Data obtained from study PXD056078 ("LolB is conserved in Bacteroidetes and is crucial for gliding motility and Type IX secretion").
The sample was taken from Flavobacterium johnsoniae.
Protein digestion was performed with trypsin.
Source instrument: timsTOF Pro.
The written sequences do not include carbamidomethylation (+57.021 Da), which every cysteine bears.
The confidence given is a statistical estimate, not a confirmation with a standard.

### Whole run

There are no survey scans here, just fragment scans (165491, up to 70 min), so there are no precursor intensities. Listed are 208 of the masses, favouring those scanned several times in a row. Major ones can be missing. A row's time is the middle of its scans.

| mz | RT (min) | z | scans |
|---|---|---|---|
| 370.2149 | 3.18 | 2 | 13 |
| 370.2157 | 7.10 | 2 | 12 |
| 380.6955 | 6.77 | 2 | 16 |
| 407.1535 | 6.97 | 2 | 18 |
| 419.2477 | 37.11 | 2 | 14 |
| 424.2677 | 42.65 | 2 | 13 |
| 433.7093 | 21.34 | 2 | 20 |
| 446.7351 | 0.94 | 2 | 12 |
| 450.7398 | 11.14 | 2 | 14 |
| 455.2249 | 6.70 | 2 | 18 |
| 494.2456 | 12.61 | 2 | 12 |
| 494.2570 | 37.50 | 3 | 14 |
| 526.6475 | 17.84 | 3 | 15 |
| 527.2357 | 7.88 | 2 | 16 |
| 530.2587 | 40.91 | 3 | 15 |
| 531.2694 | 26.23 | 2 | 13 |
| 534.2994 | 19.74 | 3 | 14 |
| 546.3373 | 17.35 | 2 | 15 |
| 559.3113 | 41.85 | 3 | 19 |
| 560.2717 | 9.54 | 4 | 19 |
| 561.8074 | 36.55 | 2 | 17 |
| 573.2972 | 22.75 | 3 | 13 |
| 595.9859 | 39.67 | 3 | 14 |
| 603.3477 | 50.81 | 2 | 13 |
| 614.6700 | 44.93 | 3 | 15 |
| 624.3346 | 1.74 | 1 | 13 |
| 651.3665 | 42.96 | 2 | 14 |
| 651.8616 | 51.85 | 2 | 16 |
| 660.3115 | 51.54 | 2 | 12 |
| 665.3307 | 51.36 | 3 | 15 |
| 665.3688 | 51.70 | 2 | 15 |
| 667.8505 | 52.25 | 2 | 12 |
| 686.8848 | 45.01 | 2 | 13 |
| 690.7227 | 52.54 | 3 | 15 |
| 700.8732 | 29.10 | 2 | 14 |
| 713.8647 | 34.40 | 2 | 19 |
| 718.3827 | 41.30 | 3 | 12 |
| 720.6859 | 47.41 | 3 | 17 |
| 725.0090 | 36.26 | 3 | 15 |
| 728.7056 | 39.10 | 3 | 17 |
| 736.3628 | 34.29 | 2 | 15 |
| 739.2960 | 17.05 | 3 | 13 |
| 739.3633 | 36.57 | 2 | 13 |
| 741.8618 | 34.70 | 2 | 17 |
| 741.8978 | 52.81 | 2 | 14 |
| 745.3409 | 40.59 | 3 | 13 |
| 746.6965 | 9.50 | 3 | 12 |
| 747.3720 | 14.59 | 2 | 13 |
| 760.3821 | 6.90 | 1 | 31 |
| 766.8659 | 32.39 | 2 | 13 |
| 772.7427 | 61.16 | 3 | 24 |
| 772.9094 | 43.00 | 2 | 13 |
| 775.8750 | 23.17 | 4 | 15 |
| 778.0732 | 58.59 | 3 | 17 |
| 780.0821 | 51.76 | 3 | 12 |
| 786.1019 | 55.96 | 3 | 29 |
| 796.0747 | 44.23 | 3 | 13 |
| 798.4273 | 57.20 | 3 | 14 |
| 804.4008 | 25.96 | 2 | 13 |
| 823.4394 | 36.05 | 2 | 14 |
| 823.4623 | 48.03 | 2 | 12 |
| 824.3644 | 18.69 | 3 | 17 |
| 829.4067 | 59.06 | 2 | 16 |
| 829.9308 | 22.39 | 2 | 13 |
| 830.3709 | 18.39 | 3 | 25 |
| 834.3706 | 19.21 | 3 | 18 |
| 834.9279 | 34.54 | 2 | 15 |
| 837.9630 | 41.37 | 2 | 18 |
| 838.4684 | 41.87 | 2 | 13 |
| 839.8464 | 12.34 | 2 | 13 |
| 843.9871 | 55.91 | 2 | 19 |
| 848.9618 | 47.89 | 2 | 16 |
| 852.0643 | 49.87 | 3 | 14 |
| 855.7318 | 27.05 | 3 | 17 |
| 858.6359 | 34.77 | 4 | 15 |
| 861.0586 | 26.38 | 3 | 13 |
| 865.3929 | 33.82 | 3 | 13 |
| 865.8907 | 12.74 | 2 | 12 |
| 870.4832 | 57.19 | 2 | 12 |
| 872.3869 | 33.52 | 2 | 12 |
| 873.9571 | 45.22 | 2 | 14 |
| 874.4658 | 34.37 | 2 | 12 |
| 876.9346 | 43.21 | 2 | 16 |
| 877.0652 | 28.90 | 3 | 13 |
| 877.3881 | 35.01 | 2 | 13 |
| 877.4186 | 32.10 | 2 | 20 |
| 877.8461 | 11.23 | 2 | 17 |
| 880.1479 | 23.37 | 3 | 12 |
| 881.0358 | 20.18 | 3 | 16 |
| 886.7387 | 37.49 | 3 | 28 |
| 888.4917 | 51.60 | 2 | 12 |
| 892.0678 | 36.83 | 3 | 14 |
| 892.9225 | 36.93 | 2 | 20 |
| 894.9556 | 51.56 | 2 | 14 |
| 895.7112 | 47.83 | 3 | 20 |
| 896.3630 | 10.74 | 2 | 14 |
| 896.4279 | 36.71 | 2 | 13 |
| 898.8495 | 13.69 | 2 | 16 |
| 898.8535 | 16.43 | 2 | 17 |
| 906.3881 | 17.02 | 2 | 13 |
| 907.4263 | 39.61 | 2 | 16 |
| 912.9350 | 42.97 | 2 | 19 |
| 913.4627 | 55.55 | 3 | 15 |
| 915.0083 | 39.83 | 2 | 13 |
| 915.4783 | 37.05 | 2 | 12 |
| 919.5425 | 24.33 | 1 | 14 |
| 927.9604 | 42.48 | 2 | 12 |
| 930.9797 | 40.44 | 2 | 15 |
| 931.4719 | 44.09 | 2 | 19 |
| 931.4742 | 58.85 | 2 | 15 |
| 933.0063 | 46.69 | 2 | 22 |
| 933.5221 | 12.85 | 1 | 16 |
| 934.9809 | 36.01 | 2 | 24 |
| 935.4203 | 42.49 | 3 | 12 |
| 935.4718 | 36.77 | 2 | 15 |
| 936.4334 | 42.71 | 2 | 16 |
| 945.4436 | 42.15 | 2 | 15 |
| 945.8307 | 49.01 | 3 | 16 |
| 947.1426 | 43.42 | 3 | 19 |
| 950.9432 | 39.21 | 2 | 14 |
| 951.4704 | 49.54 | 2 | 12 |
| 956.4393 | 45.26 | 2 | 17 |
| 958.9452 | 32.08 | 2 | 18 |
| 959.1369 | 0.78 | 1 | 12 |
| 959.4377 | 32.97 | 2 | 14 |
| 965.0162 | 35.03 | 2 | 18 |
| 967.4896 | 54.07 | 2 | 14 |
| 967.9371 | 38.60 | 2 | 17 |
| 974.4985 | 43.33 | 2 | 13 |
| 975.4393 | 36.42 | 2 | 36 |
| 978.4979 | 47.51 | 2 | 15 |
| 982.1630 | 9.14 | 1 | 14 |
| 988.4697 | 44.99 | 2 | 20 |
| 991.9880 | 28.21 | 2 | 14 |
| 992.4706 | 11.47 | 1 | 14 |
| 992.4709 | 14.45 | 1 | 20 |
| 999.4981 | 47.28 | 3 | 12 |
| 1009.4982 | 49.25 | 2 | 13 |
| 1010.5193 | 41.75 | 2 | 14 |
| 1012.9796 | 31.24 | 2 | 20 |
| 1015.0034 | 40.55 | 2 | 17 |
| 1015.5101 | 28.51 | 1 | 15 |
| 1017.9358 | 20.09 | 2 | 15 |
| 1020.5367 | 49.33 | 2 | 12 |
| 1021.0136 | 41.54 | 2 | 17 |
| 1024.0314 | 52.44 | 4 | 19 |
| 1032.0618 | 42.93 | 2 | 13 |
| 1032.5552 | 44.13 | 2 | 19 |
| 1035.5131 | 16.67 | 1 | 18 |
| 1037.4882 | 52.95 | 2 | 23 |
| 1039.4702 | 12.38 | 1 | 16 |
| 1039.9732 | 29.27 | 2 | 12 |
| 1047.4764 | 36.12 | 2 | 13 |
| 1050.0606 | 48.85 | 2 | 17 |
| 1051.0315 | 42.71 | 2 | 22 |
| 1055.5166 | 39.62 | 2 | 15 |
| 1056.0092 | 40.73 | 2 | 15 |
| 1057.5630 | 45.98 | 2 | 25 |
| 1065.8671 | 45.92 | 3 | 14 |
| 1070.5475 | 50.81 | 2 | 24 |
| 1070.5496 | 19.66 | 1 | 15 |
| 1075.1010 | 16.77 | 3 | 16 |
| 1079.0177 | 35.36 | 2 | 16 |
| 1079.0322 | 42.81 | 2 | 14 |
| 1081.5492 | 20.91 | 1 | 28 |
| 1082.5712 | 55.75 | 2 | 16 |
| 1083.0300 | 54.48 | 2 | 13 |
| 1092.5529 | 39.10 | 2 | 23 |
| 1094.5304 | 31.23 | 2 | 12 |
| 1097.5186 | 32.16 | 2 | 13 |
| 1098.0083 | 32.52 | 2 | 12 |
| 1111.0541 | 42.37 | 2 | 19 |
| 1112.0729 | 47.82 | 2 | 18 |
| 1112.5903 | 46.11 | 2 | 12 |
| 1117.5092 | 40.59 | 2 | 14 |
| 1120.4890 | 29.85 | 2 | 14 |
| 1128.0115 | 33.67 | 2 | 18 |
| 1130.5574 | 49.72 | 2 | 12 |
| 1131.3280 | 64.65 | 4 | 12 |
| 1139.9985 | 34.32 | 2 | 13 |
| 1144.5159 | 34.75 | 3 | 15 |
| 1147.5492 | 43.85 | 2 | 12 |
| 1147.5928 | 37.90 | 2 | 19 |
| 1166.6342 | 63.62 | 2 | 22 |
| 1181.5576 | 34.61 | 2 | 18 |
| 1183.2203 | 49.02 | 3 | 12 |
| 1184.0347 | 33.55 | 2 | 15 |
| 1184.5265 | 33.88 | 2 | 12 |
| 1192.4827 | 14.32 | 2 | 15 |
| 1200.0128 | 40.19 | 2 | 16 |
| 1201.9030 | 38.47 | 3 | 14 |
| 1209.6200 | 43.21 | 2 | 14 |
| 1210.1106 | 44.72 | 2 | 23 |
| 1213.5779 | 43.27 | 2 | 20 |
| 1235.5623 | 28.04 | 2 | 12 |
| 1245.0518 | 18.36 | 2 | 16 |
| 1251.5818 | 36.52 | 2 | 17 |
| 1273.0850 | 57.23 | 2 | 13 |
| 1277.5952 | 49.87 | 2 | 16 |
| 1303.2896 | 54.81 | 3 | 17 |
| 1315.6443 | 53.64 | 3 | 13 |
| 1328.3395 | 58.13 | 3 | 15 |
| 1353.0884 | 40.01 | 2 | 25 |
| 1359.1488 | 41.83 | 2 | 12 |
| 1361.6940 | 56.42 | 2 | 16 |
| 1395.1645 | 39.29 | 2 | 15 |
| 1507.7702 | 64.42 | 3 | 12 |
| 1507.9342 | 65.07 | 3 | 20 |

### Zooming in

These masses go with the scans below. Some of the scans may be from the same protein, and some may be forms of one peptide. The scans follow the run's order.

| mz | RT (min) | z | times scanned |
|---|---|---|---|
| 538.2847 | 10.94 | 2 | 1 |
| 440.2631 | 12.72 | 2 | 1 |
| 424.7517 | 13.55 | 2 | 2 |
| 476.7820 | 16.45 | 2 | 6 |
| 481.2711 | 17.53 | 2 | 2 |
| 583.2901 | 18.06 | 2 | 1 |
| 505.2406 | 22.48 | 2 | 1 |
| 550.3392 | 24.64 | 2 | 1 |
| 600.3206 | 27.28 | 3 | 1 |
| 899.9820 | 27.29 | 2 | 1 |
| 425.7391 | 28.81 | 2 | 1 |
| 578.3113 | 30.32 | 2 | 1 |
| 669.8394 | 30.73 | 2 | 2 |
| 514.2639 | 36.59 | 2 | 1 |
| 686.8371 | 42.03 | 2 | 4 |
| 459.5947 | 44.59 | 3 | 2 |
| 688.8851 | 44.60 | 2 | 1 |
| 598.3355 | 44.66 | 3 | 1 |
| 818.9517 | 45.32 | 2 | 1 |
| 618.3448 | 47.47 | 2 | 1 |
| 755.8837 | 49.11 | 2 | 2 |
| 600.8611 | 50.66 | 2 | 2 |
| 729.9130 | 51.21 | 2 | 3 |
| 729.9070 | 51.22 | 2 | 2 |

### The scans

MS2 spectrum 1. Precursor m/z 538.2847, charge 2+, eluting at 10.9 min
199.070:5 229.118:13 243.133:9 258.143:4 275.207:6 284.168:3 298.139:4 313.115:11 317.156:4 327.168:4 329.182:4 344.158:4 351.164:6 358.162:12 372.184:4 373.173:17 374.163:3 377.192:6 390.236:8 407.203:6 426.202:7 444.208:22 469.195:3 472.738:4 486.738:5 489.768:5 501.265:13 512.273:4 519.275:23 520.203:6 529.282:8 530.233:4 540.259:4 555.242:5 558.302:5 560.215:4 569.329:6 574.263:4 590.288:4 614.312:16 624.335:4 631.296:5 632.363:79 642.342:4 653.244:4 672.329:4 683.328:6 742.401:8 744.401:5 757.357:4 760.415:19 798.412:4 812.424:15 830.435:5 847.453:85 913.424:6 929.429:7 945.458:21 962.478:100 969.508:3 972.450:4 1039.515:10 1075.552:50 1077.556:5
Matched peaks: {"b(2)": 229.118, "int IE": 243.133, "y(2)": 275.207, "b(3)-H2O": 298.139, "int SQI": 329.182, "int IED": 358.162, "int EDK": 373.173, "y(3)": 390.236, "b(4)-H2O": 426.202, "b(4)": 444.208, "y(8)-H2O 2+": 472.738, "y(4)-H2O": 501.265, "y(4)": 519.275, "parent-H2O 2+": 529.282, "b(5)-NH3": 540.259, "y(5)": 632.363, "y(6)-H2O": 742.401, "y(6)": 760.415, "y(7)-NH3": 830.435, "y(7)": 847.453, "y(8)-NH3": 945.458, "y(8)": 962.478}
Putative IDs: {"LDSQIEDKK": 0.99}

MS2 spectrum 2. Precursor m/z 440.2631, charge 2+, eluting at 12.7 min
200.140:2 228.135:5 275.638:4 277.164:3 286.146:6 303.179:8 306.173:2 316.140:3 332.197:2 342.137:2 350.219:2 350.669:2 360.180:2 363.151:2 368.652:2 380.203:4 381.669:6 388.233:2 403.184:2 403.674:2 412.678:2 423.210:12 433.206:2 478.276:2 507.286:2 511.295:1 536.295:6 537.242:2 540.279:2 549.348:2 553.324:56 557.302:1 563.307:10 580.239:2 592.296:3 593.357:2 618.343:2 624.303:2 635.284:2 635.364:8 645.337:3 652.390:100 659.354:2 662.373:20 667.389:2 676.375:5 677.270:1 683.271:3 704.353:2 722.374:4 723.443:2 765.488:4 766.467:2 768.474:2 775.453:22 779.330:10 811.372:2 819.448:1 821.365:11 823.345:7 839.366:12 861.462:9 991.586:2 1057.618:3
Matched peaks: {"a(2)": 200.140, "b(2)": 228.135, "y(4) 2+": 277.164, "y(2)": 303.179, "int VLH": 350.219, "y(3)-NH3": 423.210, "int VLHQ": 478.276, "y(4)-NH3": 536.295, "y(4)": 553.324, "y(5)-NH3": 635.364, "y(5)": 652.390, "y(6)": 765.488}
Putative IDs: {"NIVLHQR": 0.98}

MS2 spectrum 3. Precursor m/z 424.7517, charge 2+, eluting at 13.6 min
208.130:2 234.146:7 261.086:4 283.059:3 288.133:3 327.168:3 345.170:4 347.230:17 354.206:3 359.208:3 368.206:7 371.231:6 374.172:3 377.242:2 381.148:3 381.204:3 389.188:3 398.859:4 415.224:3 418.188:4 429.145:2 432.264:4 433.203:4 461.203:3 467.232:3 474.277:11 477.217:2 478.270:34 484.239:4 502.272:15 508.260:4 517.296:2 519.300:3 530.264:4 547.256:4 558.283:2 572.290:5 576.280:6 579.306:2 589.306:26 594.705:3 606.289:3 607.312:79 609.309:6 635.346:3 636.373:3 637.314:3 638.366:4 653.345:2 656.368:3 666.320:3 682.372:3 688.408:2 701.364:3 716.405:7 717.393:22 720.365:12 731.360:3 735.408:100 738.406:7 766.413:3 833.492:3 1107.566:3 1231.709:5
Matched peaks: {"y(2)": 234.146, "y(3)": 347.230, "b(3)-NH3": 354.206, "y(6)-H2O 2+": 359.208, "y(6) 2+": 368.206, "b(3)": 371.231, "int KEM": 389.188, "a(4)": 474.277, "y(4)": 478.270, "b(4)": 502.272, "y(5)-H2O": 589.306, "y(5)": 607.312, "y(6)-H2O": 717.393, "y(6)": 735.408}
Putative IDs: {"IKEMLSK": 0.99}

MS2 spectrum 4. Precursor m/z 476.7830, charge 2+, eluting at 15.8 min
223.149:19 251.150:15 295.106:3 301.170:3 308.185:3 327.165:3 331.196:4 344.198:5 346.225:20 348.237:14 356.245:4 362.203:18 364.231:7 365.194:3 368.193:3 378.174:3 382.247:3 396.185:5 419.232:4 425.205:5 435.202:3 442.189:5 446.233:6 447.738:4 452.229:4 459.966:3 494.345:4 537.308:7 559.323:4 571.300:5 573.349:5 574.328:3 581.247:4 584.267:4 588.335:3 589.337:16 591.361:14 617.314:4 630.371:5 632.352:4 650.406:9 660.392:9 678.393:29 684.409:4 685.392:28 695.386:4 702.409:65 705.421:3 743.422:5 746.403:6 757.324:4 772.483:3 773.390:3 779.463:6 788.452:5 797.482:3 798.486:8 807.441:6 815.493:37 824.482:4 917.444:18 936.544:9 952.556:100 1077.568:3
Matched peaks: {"b(2)": 251.150, "y(3)-H2O": 344.198, "b(3)-H2O": 346.225, "y(3)": 362.203, "b(3)": 364.231, "b(5)-H2O": 573.349, "b(5)-NH3": 574.328, "y(5)": 589.337, "b(5)": 591.361, "b(6)-H2O": 660.392, "b(6)": 678.393, "y(6)-H2O": 684.409, "y(6)-NH3": 685.392, "y(6)": 702.409, "b(7)-H2O": 788.452, "y(7)-H2O": 797.482, "y(7)-NH3": 798.486, "y(7)": 815.493, "parent": 952.556}
Putative IDs: {"HLLLNSQK": 0.99}

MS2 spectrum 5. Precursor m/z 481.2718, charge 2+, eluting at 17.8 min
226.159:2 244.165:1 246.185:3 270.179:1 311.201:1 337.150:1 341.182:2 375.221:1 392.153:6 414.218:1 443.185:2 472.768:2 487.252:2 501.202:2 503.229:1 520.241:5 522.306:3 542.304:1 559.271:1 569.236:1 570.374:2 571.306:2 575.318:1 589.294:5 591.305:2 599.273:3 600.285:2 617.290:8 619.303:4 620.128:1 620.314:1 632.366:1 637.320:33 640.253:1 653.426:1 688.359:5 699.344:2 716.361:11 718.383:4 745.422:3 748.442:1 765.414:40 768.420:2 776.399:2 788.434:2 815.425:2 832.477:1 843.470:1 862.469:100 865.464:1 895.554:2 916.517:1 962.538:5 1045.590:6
Matched peaks: {"y(2)": 246.185, "int PKD": 341.182, "y(3)": 375.221, "int KDFE": 520.241, "int PKDFE": 617.290, "y(5)-H2O": 619.303, "y(5)": 637.320, "b(6)-NH3": 699.344, "b(6)": 716.361, "y(6)": 765.414, "b(7)": 815.425, "y(7)": 862.469}
Putative IDs: {"VPKDFEVK": 0.99}

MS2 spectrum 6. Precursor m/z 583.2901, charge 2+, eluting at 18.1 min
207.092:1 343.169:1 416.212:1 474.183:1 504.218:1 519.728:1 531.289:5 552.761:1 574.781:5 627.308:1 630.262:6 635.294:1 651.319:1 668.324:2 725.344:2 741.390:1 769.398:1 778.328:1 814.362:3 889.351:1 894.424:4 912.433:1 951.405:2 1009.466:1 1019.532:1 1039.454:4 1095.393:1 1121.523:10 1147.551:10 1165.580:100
Matched peaks: {"y(5)": 531.289, "parent-NH3 2+": 574.781, "b(5)": 635.294, "b(8)": 894.424, "y(9)": 1009.466, "parent": 1165.580}
Putative IDs: {"RAMFETGTPR": 0.65}

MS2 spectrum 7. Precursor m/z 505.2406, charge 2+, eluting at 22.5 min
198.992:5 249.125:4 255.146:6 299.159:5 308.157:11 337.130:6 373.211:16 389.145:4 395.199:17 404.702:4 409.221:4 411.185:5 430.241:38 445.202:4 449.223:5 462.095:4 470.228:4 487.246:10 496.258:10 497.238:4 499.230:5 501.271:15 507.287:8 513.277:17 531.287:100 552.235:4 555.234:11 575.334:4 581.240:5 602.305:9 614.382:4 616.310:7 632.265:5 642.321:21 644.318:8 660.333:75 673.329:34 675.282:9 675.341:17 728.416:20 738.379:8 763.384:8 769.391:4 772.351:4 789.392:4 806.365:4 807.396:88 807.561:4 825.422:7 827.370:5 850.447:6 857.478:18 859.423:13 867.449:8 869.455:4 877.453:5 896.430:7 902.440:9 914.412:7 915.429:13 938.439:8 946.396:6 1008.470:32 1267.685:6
Matched peaks: {"y(2)-NH3": 255.146, "y(7)-H2O 2+": 395.199, "y(4)": 430.241, "y(5)-H2O": 513.277, "y(5)": 531.287, "y(6)-H2O": 642.321, "y(6)": 660.333, "y(7)-H2O": 789.392, "y(7)": 807.396, "y(8)": 938.439}
Putative IDs: {"AMFETGTPR": 0.99}

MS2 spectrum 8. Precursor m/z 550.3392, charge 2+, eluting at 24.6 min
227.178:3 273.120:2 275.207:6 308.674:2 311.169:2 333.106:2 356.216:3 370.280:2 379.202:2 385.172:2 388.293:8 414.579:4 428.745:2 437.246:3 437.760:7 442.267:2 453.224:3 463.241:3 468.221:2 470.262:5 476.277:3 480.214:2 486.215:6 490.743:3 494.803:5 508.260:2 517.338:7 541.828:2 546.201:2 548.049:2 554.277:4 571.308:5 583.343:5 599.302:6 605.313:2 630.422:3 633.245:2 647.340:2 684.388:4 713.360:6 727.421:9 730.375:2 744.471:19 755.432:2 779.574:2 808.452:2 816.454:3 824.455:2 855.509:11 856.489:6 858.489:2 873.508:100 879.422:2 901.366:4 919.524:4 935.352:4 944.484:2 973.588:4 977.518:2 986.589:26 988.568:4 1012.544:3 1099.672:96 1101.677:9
Matched peaks: {"b(2)": 227.178, "y(2)": 275.207, "b(3)": 356.216, "y(3)-H2O": 370.280, "y(3)": 388.293, "y(7)-NH3 2+": 428.745, "a(4)": 442.267, "b(4)": 470.262, "y(4)": 517.338, "parent-NH3 2+": 541.828, "b(5)": 583.343, "y(5)": 630.422, "y(6)-NH3": 727.421, "y(6)": 744.471, "b(7)-NH3": 808.452, "y(7)-H2O": 855.509, "y(7)-NH3": 856.489, "y(7)": 873.508, "y(8)": 986.589, "parent": 1099.672}
Putative IDs: {"IIENLELKK": 0.99}

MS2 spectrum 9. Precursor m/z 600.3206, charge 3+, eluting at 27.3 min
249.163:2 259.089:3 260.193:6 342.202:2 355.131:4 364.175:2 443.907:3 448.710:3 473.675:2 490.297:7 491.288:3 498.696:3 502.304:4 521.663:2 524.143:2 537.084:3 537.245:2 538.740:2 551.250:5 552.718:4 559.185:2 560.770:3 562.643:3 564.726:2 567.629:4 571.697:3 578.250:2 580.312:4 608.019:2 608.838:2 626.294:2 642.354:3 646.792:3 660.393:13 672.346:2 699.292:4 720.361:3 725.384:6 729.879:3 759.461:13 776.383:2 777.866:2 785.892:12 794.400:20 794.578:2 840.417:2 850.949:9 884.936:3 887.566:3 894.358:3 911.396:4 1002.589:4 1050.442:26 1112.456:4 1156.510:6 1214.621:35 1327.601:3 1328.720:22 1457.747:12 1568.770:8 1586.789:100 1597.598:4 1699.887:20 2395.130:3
Matched peaks: {"y(2)": 260.193, "b(3)": 342.202, "y(6)": 660.393, "y(13)-H2O 2+": 720.361, "y(7)": 759.461, "y(8)": 887.566, "y(9)": 1002.589, "y(12)": 1328.720, "y(13)": 1457.747, "y(14)-H2O": 1568.770, "y(14)": 1586.789, "y(15)": 1699.887}
Putative IDs: {"VIEENPDDKVAVTELK": 0.99}

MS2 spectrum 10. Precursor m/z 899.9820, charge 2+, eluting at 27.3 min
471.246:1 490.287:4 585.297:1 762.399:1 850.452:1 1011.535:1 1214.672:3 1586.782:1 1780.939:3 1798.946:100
Matched peaks: {"b(4)": 471.246, "y(4)": 490.287, "b(5)": 585.297, "y(15) 2+": 850.452, "y(11)": 1214.672, "y(14)": 1586.782, "parent": 1798.946}
Putative IDs: {"VIEENPDDKVAVTELK": 0.90}

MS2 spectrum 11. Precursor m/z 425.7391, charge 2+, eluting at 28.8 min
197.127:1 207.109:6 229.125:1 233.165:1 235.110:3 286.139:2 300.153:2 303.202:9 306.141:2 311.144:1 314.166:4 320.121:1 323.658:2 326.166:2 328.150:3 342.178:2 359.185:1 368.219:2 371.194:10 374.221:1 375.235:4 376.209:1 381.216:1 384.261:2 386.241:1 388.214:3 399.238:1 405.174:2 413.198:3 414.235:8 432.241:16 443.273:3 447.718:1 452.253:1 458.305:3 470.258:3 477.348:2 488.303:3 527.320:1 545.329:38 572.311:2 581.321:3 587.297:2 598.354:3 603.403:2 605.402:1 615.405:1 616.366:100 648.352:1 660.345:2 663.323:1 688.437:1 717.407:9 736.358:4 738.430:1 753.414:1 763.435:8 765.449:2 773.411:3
Matched peaks: {"b(2)": 235.110, "int EGV": 286.139, "int LEG": 300.153, "y(3)": 303.202, "b(3)": 306.141, "int ALEG": 371.194, "y(4)-H2O": 414.235, "y(4)": 432.241, "y(5)-H2O": 527.320, "y(5)": 545.329, "y(6)-H2O": 598.354, "y(6)": 616.366, "y(7)": 763.435}
Putative IDs: {"SFALEGVK": 0.99}

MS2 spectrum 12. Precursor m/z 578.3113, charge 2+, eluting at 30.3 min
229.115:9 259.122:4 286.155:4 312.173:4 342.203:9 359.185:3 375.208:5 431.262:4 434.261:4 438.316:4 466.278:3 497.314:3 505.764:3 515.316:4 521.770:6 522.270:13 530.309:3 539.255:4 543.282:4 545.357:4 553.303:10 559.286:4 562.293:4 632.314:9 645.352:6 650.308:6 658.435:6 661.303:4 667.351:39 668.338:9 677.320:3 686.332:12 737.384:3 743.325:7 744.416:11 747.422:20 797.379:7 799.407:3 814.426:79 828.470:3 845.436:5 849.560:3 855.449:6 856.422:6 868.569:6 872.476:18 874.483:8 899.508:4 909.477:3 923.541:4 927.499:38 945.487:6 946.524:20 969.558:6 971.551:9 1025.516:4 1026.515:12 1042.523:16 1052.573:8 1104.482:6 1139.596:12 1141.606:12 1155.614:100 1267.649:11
Matched peaks: {"b(2)": 229.115, "b(3)": 342.203, "y(3)": 466.278, "y(8) 2+": 521.770, "y(4)": 553.303, "y(5)": 667.351, "y(6)-NH3": 797.379, "y(6)": 814.426, "y(7)-H2O": 909.477, "y(7)": 927.499, "y(8)-NH3": 1025.516, "y(8)": 1042.523, "parent": 1155.614}
Putative IDs: {"LDIFNSYRK": 0.99}

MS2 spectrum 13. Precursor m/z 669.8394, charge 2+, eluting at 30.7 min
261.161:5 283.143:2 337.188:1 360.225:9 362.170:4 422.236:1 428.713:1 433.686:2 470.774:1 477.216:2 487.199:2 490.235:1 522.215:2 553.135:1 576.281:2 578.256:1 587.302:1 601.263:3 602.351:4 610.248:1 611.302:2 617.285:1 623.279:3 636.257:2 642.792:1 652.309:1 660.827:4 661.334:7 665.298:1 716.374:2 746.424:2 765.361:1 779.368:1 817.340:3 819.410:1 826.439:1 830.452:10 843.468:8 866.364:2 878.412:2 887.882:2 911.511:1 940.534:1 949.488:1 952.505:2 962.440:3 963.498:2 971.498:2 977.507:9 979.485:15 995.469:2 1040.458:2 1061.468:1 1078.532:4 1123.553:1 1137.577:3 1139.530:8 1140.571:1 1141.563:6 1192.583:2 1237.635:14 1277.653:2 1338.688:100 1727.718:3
Matched peaks: {"y(3)": 360.225, "b(3)": 362.170, "y(5)": 602.351, "b(5)": 623.279, "parent-H2O 2+": 660.827, "parent-NH3 2+": 661.334, "y(7)": 830.452, "b(7)": 866.364, "b(8)-NH3": 962.440, "y(8)": 977.507, "b(9)": 1078.532, "y(9)-NH3": 1123.553, "y(9)": 1140.571, "b(10)": 1192.583, "y(10)": 1237.635}
Putative IDs: {"TPYFNNELVNK": 0.99}

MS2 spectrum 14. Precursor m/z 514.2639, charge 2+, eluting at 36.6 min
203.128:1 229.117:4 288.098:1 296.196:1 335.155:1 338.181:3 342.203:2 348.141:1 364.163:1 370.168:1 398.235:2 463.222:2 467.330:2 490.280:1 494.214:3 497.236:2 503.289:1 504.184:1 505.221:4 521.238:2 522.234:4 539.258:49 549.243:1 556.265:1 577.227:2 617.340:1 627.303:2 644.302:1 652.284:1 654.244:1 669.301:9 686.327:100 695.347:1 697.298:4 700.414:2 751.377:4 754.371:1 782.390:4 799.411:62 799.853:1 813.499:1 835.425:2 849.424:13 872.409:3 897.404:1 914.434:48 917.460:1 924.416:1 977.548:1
Compared with scan 12, this peptide measures about 128.09 Da lighter. Recurring here: that scan's b(2) and b(3). Moved by the same mass: scan 12's y(3) to 338.181 (y(2) here), y(5) to 539.258 (y(4) here), y(6) to 686.327 (y(5) here), y(7) to 799.411 (y(6) here), y(8) to 914.434 (y(7) here).
Matched peaks: {"b(2)": 229.117, "y(5)-NH3 2+": 335.155, "y(2)": 338.181, "b(3)": 342.203, "y(4)-NH3": 522.234, "y(4)": 539.258, "y(5)-NH3": 669.301, "y(5)": 686.327, "y(6)-NH3": 782.390, "y(6)": 799.411, "y(7)-NH3": 897.404, "y(7)": 914.434}
Putative IDs: {"LDIFNSYR": 0.99}

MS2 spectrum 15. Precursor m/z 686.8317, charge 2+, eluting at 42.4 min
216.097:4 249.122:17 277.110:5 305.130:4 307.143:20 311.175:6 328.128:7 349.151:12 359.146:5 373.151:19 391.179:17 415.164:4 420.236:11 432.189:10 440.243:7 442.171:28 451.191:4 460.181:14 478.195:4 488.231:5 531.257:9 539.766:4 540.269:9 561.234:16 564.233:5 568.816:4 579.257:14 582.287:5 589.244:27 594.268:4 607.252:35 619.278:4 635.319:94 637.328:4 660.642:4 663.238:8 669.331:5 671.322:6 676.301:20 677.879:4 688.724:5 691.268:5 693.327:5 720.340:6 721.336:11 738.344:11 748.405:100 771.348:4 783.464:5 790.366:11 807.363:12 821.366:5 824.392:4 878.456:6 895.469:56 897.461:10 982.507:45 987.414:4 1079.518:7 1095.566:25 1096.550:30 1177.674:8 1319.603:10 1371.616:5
Matched peaks: {"int SQ": 216.097, "a(2)": 249.122, "y(2)": 307.143, "int FNS": 349.151, "b(3)-H2O": 373.151, "b(4)-H2O": 460.181, "b(4)": 478.195, "y(4)-NH3": 531.257, "y(9)-H2O 2+": 539.766, "y(9)-NH3 2+": 540.269, "b(5)-H2O": 607.252, "y(5)": 635.319, "b(6)-H2O": 720.340, "b(6)": 738.344, "y(6)": 748.405, "b(7)-H2O": 807.363, "y(7)-NH3": 878.456, "y(7)": 895.469, "y(8)": 982.507, "y(9)-NH3": 1079.518, "y(9)": 1096.550}
Putative IDs: {"EFNSFLSQICK": 0.99}

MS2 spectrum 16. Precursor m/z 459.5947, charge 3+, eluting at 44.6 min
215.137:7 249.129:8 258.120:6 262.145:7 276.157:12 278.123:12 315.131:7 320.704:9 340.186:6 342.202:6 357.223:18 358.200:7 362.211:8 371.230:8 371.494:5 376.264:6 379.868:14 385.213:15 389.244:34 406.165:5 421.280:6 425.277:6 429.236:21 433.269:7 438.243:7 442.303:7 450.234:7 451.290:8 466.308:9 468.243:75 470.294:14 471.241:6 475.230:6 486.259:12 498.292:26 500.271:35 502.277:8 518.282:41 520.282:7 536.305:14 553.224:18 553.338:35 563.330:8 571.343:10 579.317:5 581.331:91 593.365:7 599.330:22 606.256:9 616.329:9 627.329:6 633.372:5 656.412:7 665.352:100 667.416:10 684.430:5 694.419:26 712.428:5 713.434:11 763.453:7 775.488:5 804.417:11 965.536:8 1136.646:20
Matched peaks: {"a(2)": 215.137, "y(2)": 276.157, "int DLL": 342.202, "b(3)": 371.230, "y(3)": 389.244, "b(4)-H2O": 468.243, "b(4)": 486.259, "y(4)-H2O": 500.271, "y(4)": 518.282, "b(5)-H2O": 581.331, "y(5)": 665.352, "a(6)": 684.430, "b(6)-H2O": 694.419, "b(6)": 712.428}
Putative IDs: {"EIKDLLFEIEK": 0.99}

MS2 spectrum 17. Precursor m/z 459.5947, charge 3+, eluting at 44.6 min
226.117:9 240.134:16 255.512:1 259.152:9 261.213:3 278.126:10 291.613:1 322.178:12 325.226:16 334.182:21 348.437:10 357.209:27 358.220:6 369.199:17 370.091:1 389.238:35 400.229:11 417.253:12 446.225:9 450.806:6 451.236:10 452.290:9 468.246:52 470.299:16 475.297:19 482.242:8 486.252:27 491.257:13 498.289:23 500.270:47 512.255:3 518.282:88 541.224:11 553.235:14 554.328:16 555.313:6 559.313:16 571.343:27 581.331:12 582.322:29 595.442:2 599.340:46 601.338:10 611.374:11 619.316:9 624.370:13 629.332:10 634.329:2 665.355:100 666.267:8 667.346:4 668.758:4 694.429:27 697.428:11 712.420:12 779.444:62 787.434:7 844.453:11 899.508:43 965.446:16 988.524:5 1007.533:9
Same precursor as scan 16 and at about the same time. The peaks in common include scan 16's b(4), b(6), y(3), y(4) and y(5).
Matched peaks: {"y(3)": 389.238, "b(4)-H2O": 468.246, "int IKDL": 470.299, "b(4)": 486.252, "y(4)-H2O": 500.270, "y(4)": 518.282, "y(9)-NH3 2+": 559.313, "a(5)": 571.343, "b(5)-H2O": 581.331, "b(5)-NH3": 582.322, "b(5)": 599.340, "y(10) 2+": 624.370, "y(5)": 665.355, "b(6)": 712.420, "b(8)": 988.524}
Putative IDs: {"EIKDLLFEIEK": 0.99}

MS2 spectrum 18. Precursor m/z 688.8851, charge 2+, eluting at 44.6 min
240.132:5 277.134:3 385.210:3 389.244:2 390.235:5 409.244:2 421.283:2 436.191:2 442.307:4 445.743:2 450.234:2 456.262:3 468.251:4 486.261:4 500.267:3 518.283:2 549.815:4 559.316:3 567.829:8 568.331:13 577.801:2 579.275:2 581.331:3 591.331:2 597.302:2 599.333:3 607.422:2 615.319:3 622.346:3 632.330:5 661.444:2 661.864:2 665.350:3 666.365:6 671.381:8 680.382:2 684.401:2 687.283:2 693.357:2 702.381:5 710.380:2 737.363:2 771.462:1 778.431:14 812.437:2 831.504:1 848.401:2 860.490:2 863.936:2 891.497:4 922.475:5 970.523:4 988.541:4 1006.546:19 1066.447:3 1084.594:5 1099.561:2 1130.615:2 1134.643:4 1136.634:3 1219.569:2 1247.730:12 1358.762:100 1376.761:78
Same neutral mass as scan 16, in a different charge state and at about the same time. The peaks in common include that scan's b(4), y(3), y(4) and y(5).
Matched peaks: {"y(3)": 389.244, "b(4)-H2O": 468.251, "b(4)": 486.261, "y(4)-H2O": 500.267, "y(4)": 518.283, "y(9)-NH3 2+": 559.316, "y(9) 2+": 567.829, "b(5)-H2O": 581.331, "b(5)": 599.333, "y(5)": 665.350, "parent-NH3 2+": 680.382, "y(6)": 778.431, "b(8)-H2O": 970.523, "b(8)": 988.541, "y(8)": 1006.546, "b(9)-NH3": 1084.594, "y(9)": 1134.643, "y(10)": 1247.730, "parent": 1376.761}
Putative IDs: {"EIKDLLFEIEK": 0.99}

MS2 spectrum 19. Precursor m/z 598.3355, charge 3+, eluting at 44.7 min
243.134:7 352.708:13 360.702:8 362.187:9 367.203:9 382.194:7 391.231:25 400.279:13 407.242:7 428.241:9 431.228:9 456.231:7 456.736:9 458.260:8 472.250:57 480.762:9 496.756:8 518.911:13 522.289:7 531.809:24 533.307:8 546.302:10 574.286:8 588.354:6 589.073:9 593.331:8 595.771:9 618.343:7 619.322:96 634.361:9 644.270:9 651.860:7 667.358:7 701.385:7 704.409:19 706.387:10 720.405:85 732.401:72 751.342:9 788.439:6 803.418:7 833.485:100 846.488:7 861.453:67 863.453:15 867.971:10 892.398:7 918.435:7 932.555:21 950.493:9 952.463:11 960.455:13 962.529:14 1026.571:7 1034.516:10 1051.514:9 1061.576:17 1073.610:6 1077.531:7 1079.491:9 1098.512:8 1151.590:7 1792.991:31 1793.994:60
Matched peaks: {"int IE": 243.134, "y(6) 2+": 360.702, "y(3)": 391.231, "b(7) 2+": 431.228, "y(8)-NH3 2+": 458.260, "b(4)": 472.250, "b(8) 2+": 480.762, "y(9)-H2O 2+": 522.289, "y(14) 3+": 546.302, "b(5)": 619.322, "a(6)": 704.409, "y(6)": 720.405, "b(6)": 732.401, "y(7)": 833.485, "b(7)": 861.453, "y(8)": 932.555, "b(9)": 1073.610, "parent": 1792.991, "parent isotope": 1793.994}
Putative IDs: {"RISDFIEVLSNKPFK": 0.99}

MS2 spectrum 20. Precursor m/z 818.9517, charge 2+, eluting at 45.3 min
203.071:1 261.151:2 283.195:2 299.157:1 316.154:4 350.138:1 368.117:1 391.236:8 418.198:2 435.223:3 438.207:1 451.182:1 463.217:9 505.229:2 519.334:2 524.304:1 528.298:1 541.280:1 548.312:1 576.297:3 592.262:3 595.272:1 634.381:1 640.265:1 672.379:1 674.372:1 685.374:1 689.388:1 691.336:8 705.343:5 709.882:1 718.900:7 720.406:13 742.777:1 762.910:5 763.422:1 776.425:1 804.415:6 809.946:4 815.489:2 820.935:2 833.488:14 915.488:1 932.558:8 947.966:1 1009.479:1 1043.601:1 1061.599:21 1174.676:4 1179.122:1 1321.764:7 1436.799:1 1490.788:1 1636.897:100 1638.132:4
Against scan 19, this peptide measures about 156.10 Da lighter. Shared peaks include that scan's y(3), y(6), y(7) and y(8). Shifted by that mass: scan 19's b(4) to 316.154 (b(3) here), b(5) to 463.217 (b(4) here), b(6) to 576.297 (b(5) here), b(7) to 705.343 (b(6) here).
Matched peaks: {"b(3)": 316.154, "int SDF": 350.138, "y(3)": 391.236, "a(4)": 435.223, "b(4)": 463.217, "int DFIE": 505.229, "y(4)": 519.334, "a(5)": 548.312, "b(5)": 576.297, "b(6)": 705.343, "y(12)-H2O 2+": 709.882, "y(12) 2+": 718.900, "y(6)": 720.406, "a(7)": 776.425, "b(7)": 804.415, "parent-H2O 2+": 809.946, "y(7)-H2O": 815.489, "y(7)": 833.488, "y(8)": 932.558, "y(9)-H2O": 1043.601, "y(9)": 1061.599, "y(10)": 1174.676, "y(11)": 1321.764, "y(12)": 1436.799, "b(13)": 1490.788, "parent": 1636.897}
Putative IDs: {"ISDFIEVLSNKPFK": 0.99}

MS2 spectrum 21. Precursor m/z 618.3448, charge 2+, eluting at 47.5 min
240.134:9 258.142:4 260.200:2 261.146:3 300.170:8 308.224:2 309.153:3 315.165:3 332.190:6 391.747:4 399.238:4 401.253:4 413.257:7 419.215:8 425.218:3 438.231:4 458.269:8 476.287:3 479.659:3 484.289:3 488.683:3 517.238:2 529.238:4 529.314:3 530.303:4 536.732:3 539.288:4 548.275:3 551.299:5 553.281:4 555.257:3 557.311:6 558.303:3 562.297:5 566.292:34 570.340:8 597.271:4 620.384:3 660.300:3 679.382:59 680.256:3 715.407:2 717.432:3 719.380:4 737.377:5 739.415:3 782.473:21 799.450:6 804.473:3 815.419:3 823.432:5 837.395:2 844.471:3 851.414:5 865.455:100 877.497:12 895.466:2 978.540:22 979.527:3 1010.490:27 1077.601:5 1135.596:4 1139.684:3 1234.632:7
Matched peaks: {"b(3)-H2O": 240.134, "b(3)": 258.142, "int IW": 300.170, "y(3)-NH3": 315.165, "y(3)": 332.190, "int VIW": 399.238, "int IWI": 413.257, "a(5)": 529.314, "y(9)-H2O 2+": 530.303, "b(5)-H2O": 539.288, "y(5)-H2O": 548.275, "b(5)": 557.311, "y(5)": 566.292, "y(6)": 679.382, "b(7)-H2O": 799.450, "y(7)": 865.455, "y(8)": 978.540, "y(9)": 1077.601}
Putative IDs: {"ASVIWIFSGQK": 0.99}

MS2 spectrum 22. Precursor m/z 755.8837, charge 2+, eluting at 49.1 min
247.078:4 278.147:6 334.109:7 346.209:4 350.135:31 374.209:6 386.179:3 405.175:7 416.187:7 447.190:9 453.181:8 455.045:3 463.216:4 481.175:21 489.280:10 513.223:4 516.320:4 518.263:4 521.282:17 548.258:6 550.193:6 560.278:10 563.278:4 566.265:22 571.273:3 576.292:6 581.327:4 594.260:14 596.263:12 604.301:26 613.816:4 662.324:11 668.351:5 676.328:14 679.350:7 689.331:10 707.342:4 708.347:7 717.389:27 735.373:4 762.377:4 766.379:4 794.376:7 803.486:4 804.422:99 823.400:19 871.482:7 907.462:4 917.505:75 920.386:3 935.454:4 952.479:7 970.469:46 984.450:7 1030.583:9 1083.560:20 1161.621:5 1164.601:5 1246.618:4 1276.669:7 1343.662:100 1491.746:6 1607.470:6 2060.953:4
Matched peaks: {"int SDM": 334.109, "b(3)": 350.135, "int SDMI": 447.190, "a(4)": 453.181, "b(4)": 481.175, "y(4)": 489.280, "a(5)": 566.265, "y(10) 2+": 581.327, "b(5)": 594.260, "y(5)": 604.301, "a(6)": 679.350, "b(6)-H2O": 689.331, "b(6)": 707.342, "y(6)": 717.389, "a(7)": 766.379, "b(7)": 794.376, "y(7)": 804.422, "b(8)": 907.462, "y(8)": 917.505, "y(9)": 1030.583, "y(10)": 1161.621, "y(11)": 1276.669}
Putative IDs: {"FSDMILSLDSLNR": 0.99}

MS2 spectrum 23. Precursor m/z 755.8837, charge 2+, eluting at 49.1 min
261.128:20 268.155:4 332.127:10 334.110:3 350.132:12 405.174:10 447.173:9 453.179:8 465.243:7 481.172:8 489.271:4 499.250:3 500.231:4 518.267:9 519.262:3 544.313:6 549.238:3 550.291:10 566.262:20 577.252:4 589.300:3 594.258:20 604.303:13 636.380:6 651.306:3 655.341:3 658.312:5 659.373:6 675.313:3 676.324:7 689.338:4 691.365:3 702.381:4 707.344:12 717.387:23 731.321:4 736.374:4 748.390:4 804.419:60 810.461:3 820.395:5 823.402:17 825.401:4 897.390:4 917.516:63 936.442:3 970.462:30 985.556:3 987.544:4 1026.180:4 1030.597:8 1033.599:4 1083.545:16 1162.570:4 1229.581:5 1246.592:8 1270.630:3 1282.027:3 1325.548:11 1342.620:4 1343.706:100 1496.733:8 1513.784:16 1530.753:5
The same precursor as scan 22 and at about the same time. Recurring here: that scan's b(5), b(6), y(4), y(5), y(6), y(7), y(8) and y(9).
Matched peaks: {"b(3)-H2O": 332.127, "b(3)": 350.132, "a(4)": 453.179, "b(4)": 481.172, "y(4)": 489.271, "a(5)": 566.262, "b(5)": 594.258, "y(5)": 604.303, "b(6)-H2O": 689.338, "b(6)": 707.344, "y(6)": 717.387, "y(7)": 804.419, "y(8)": 917.516, "y(9)": 1030.597}
Putative IDs: {"FSDMILSLDSLNR": 0.99}

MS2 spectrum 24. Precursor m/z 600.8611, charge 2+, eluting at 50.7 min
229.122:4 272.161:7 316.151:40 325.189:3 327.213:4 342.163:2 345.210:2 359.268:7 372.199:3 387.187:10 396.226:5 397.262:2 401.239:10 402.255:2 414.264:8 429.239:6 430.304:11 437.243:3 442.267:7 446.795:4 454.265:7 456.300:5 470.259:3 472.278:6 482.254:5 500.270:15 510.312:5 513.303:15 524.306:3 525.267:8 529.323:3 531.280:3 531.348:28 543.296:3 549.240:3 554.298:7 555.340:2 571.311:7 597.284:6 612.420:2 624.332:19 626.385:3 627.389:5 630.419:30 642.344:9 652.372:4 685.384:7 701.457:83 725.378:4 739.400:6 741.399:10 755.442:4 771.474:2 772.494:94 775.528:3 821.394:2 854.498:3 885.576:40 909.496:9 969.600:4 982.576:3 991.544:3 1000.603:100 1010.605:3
Matched peaks: {"int AVT": 272.161, "b(3)": 316.151, "y(3)": 359.268, "a(4)": 401.239, "b(4)": 429.239, "y(4)": 430.304, "a(5)": 472.278, "b(5)-H2O": 482.254, "b(5)": 500.270, "y(5)": 531.348, "b(6)": 571.311, "y(6)": 630.419, "b(7)-H2O": 652.372, "y(7)": 701.457, "y(8)": 772.494, "y(9)": 885.576, "y(10)": 1000.603}
Putative IDs: {"SIDLAAVTAVLK": 0.99}

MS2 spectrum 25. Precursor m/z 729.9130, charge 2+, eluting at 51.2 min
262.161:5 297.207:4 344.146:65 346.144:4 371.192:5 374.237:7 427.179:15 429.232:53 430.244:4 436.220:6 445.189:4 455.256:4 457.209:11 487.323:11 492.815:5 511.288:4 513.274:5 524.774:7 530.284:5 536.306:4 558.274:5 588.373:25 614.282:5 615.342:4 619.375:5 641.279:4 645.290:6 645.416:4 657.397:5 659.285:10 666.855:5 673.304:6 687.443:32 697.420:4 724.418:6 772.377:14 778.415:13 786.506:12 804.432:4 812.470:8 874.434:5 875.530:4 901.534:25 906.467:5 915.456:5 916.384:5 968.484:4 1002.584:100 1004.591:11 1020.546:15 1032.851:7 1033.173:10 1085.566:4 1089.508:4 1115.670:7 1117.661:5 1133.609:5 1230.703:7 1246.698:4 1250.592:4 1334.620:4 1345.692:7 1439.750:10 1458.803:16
Matched peaks: {"b(3)": 344.146, "y(3)": 374.237, "int ITDV": 429.232, "y(4)": 487.323, "a(5)": 530.284, "b(5)": 558.274, "y(5)": 588.373, "b(6)": 673.304, "y(6)": 687.443, "b(7)": 772.377, "y(7)": 786.506, "y(8)": 901.534, "y(9)": 1002.584, "b(10)": 1085.566, "y(10)": 1115.670, "y(11)": 1230.703, "parent": 1458.803}
Putative IDs: {"IDDITDVVTLLNK": 0.99}

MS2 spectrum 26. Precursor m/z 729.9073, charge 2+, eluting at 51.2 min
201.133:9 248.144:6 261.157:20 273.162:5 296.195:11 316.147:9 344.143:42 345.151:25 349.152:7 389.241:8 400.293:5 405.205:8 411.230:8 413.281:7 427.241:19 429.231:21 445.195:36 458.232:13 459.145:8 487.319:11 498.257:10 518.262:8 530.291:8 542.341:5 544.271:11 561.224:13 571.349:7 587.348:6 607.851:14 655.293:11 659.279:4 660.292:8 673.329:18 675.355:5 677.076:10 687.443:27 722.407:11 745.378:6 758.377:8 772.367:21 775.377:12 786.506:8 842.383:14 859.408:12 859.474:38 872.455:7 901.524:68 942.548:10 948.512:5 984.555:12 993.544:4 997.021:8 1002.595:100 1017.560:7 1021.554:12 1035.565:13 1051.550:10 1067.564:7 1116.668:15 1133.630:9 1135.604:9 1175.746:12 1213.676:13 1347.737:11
Same precursor as scan 25 and at about the same time. Shared peaks include scan 25's b(3), b(7), y(4), y(6), y(7), y(8) and y(9).
Matched peaks: {"y(2)": 261.157, "a(3)": 316.147, "b(3)": 344.143, "int ITDV": 429.231, "y(4)": 487.319, "y(5)-NH3": 571.349, "b(6)-H2O": 655.293, "y(6)": 687.443, "b(7)": 772.367, "y(7)": 786.506, "y(8)": 901.524, "y(9)-H2O": 984.555, "y(9)": 1002.595, "b(10)-H2O": 1067.564, "y(11)-NH3": 1213.676}
Putative IDs: {"IDDITDVVTLLNK": 0.99}

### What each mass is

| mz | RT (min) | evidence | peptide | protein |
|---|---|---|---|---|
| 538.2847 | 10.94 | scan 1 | LDSQIEDKK | ATP-binding protein (A5FFI7) |
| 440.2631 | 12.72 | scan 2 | NIVLHQR | ATP-binding protein (A5FFI7) |
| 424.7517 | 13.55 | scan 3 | IKEMLSK | ATP-binding protein (A5FFI7) |
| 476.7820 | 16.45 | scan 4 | HLLLNSQK | ATP-binding protein (A5FFI7) |
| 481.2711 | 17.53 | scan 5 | VPKDFEVK | ATP-binding protein (A5FFI7) |
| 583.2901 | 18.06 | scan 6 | RAMFETGTPR (uncertain) | ATP-binding protein (A5FFI7), if the peptide is right |
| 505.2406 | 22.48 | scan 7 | AMFETGTPR | ATP-binding protein (A5FFI7) |
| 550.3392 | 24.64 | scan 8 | IIENLELKK | ATP-binding protein (A5FFI7) |
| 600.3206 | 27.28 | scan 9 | VIEENPDDKVAVTELK | ATP-binding protein (A5FFI7) |
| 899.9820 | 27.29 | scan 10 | VIEENPDDKVAVTELK | ATP-binding protein (A5FFI7) |
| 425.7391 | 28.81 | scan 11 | SFALEGVK | ATP-binding protein (A5FFI7) |
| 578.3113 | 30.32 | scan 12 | LDIFNSYRK | ATP-binding protein (A5FFI7) |
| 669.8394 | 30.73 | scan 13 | TPYFNNELVNK | ATP-binding protein (A5FFI7) |
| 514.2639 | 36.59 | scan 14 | LDIFNSYR | ATP-binding protein (A5FFI7) |
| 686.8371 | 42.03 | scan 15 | EFNSFLSQICK | ATP-binding protein (A5FFI7) |
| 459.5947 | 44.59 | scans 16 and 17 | EIKDLLFEIEK | ATP-binding protein (A5FFI7) |
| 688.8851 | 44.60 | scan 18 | EIKDLLFEIEK | ATP-binding protein (A5FFI7) |
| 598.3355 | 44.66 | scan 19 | RISDFIEVLSNKPFK | ATP-binding protein (A5FFI7) |
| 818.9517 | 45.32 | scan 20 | ISDFIEVLSNKPFK | ATP-binding protein (A5FFI7) |
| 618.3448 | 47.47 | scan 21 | ASVIWIFSGQK | ATP-binding protein (A5FFI7) |
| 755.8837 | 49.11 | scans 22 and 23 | FSDMILSLDSLNR | ATP-binding protein (A5FFI7) |
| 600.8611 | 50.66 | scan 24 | SIDLAAVTAVLK | ATP-binding protein (A5FFI7) |
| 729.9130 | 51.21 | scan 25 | IDDITDVVTLLNK | ATP-binding protein (A5FFI7) |
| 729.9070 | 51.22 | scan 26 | IDDITDVVTLLNK | ATP-binding protein (A5FFI7) |

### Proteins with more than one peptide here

- Scans 1, 2, 3, 4, 5, 7, 8, 9, 10, 11, 12, 13, 14, 15, 16, 17, 18, 19, 20, 21, 22, 23, 24, 25 and 26: 20 peptides of ATP-binding protein (Fjoh_3012, A5FFI7). These scans cover residues 403-411, 443-455, 467-475, 532-542, 546-568, 584-594, 602-612, 618-628, 717-731, 775-799, 938-945, 951-959, 989-1001, 1048-1054 and 1057-1068 of its 1071 residues. Scan 6 may belong here too.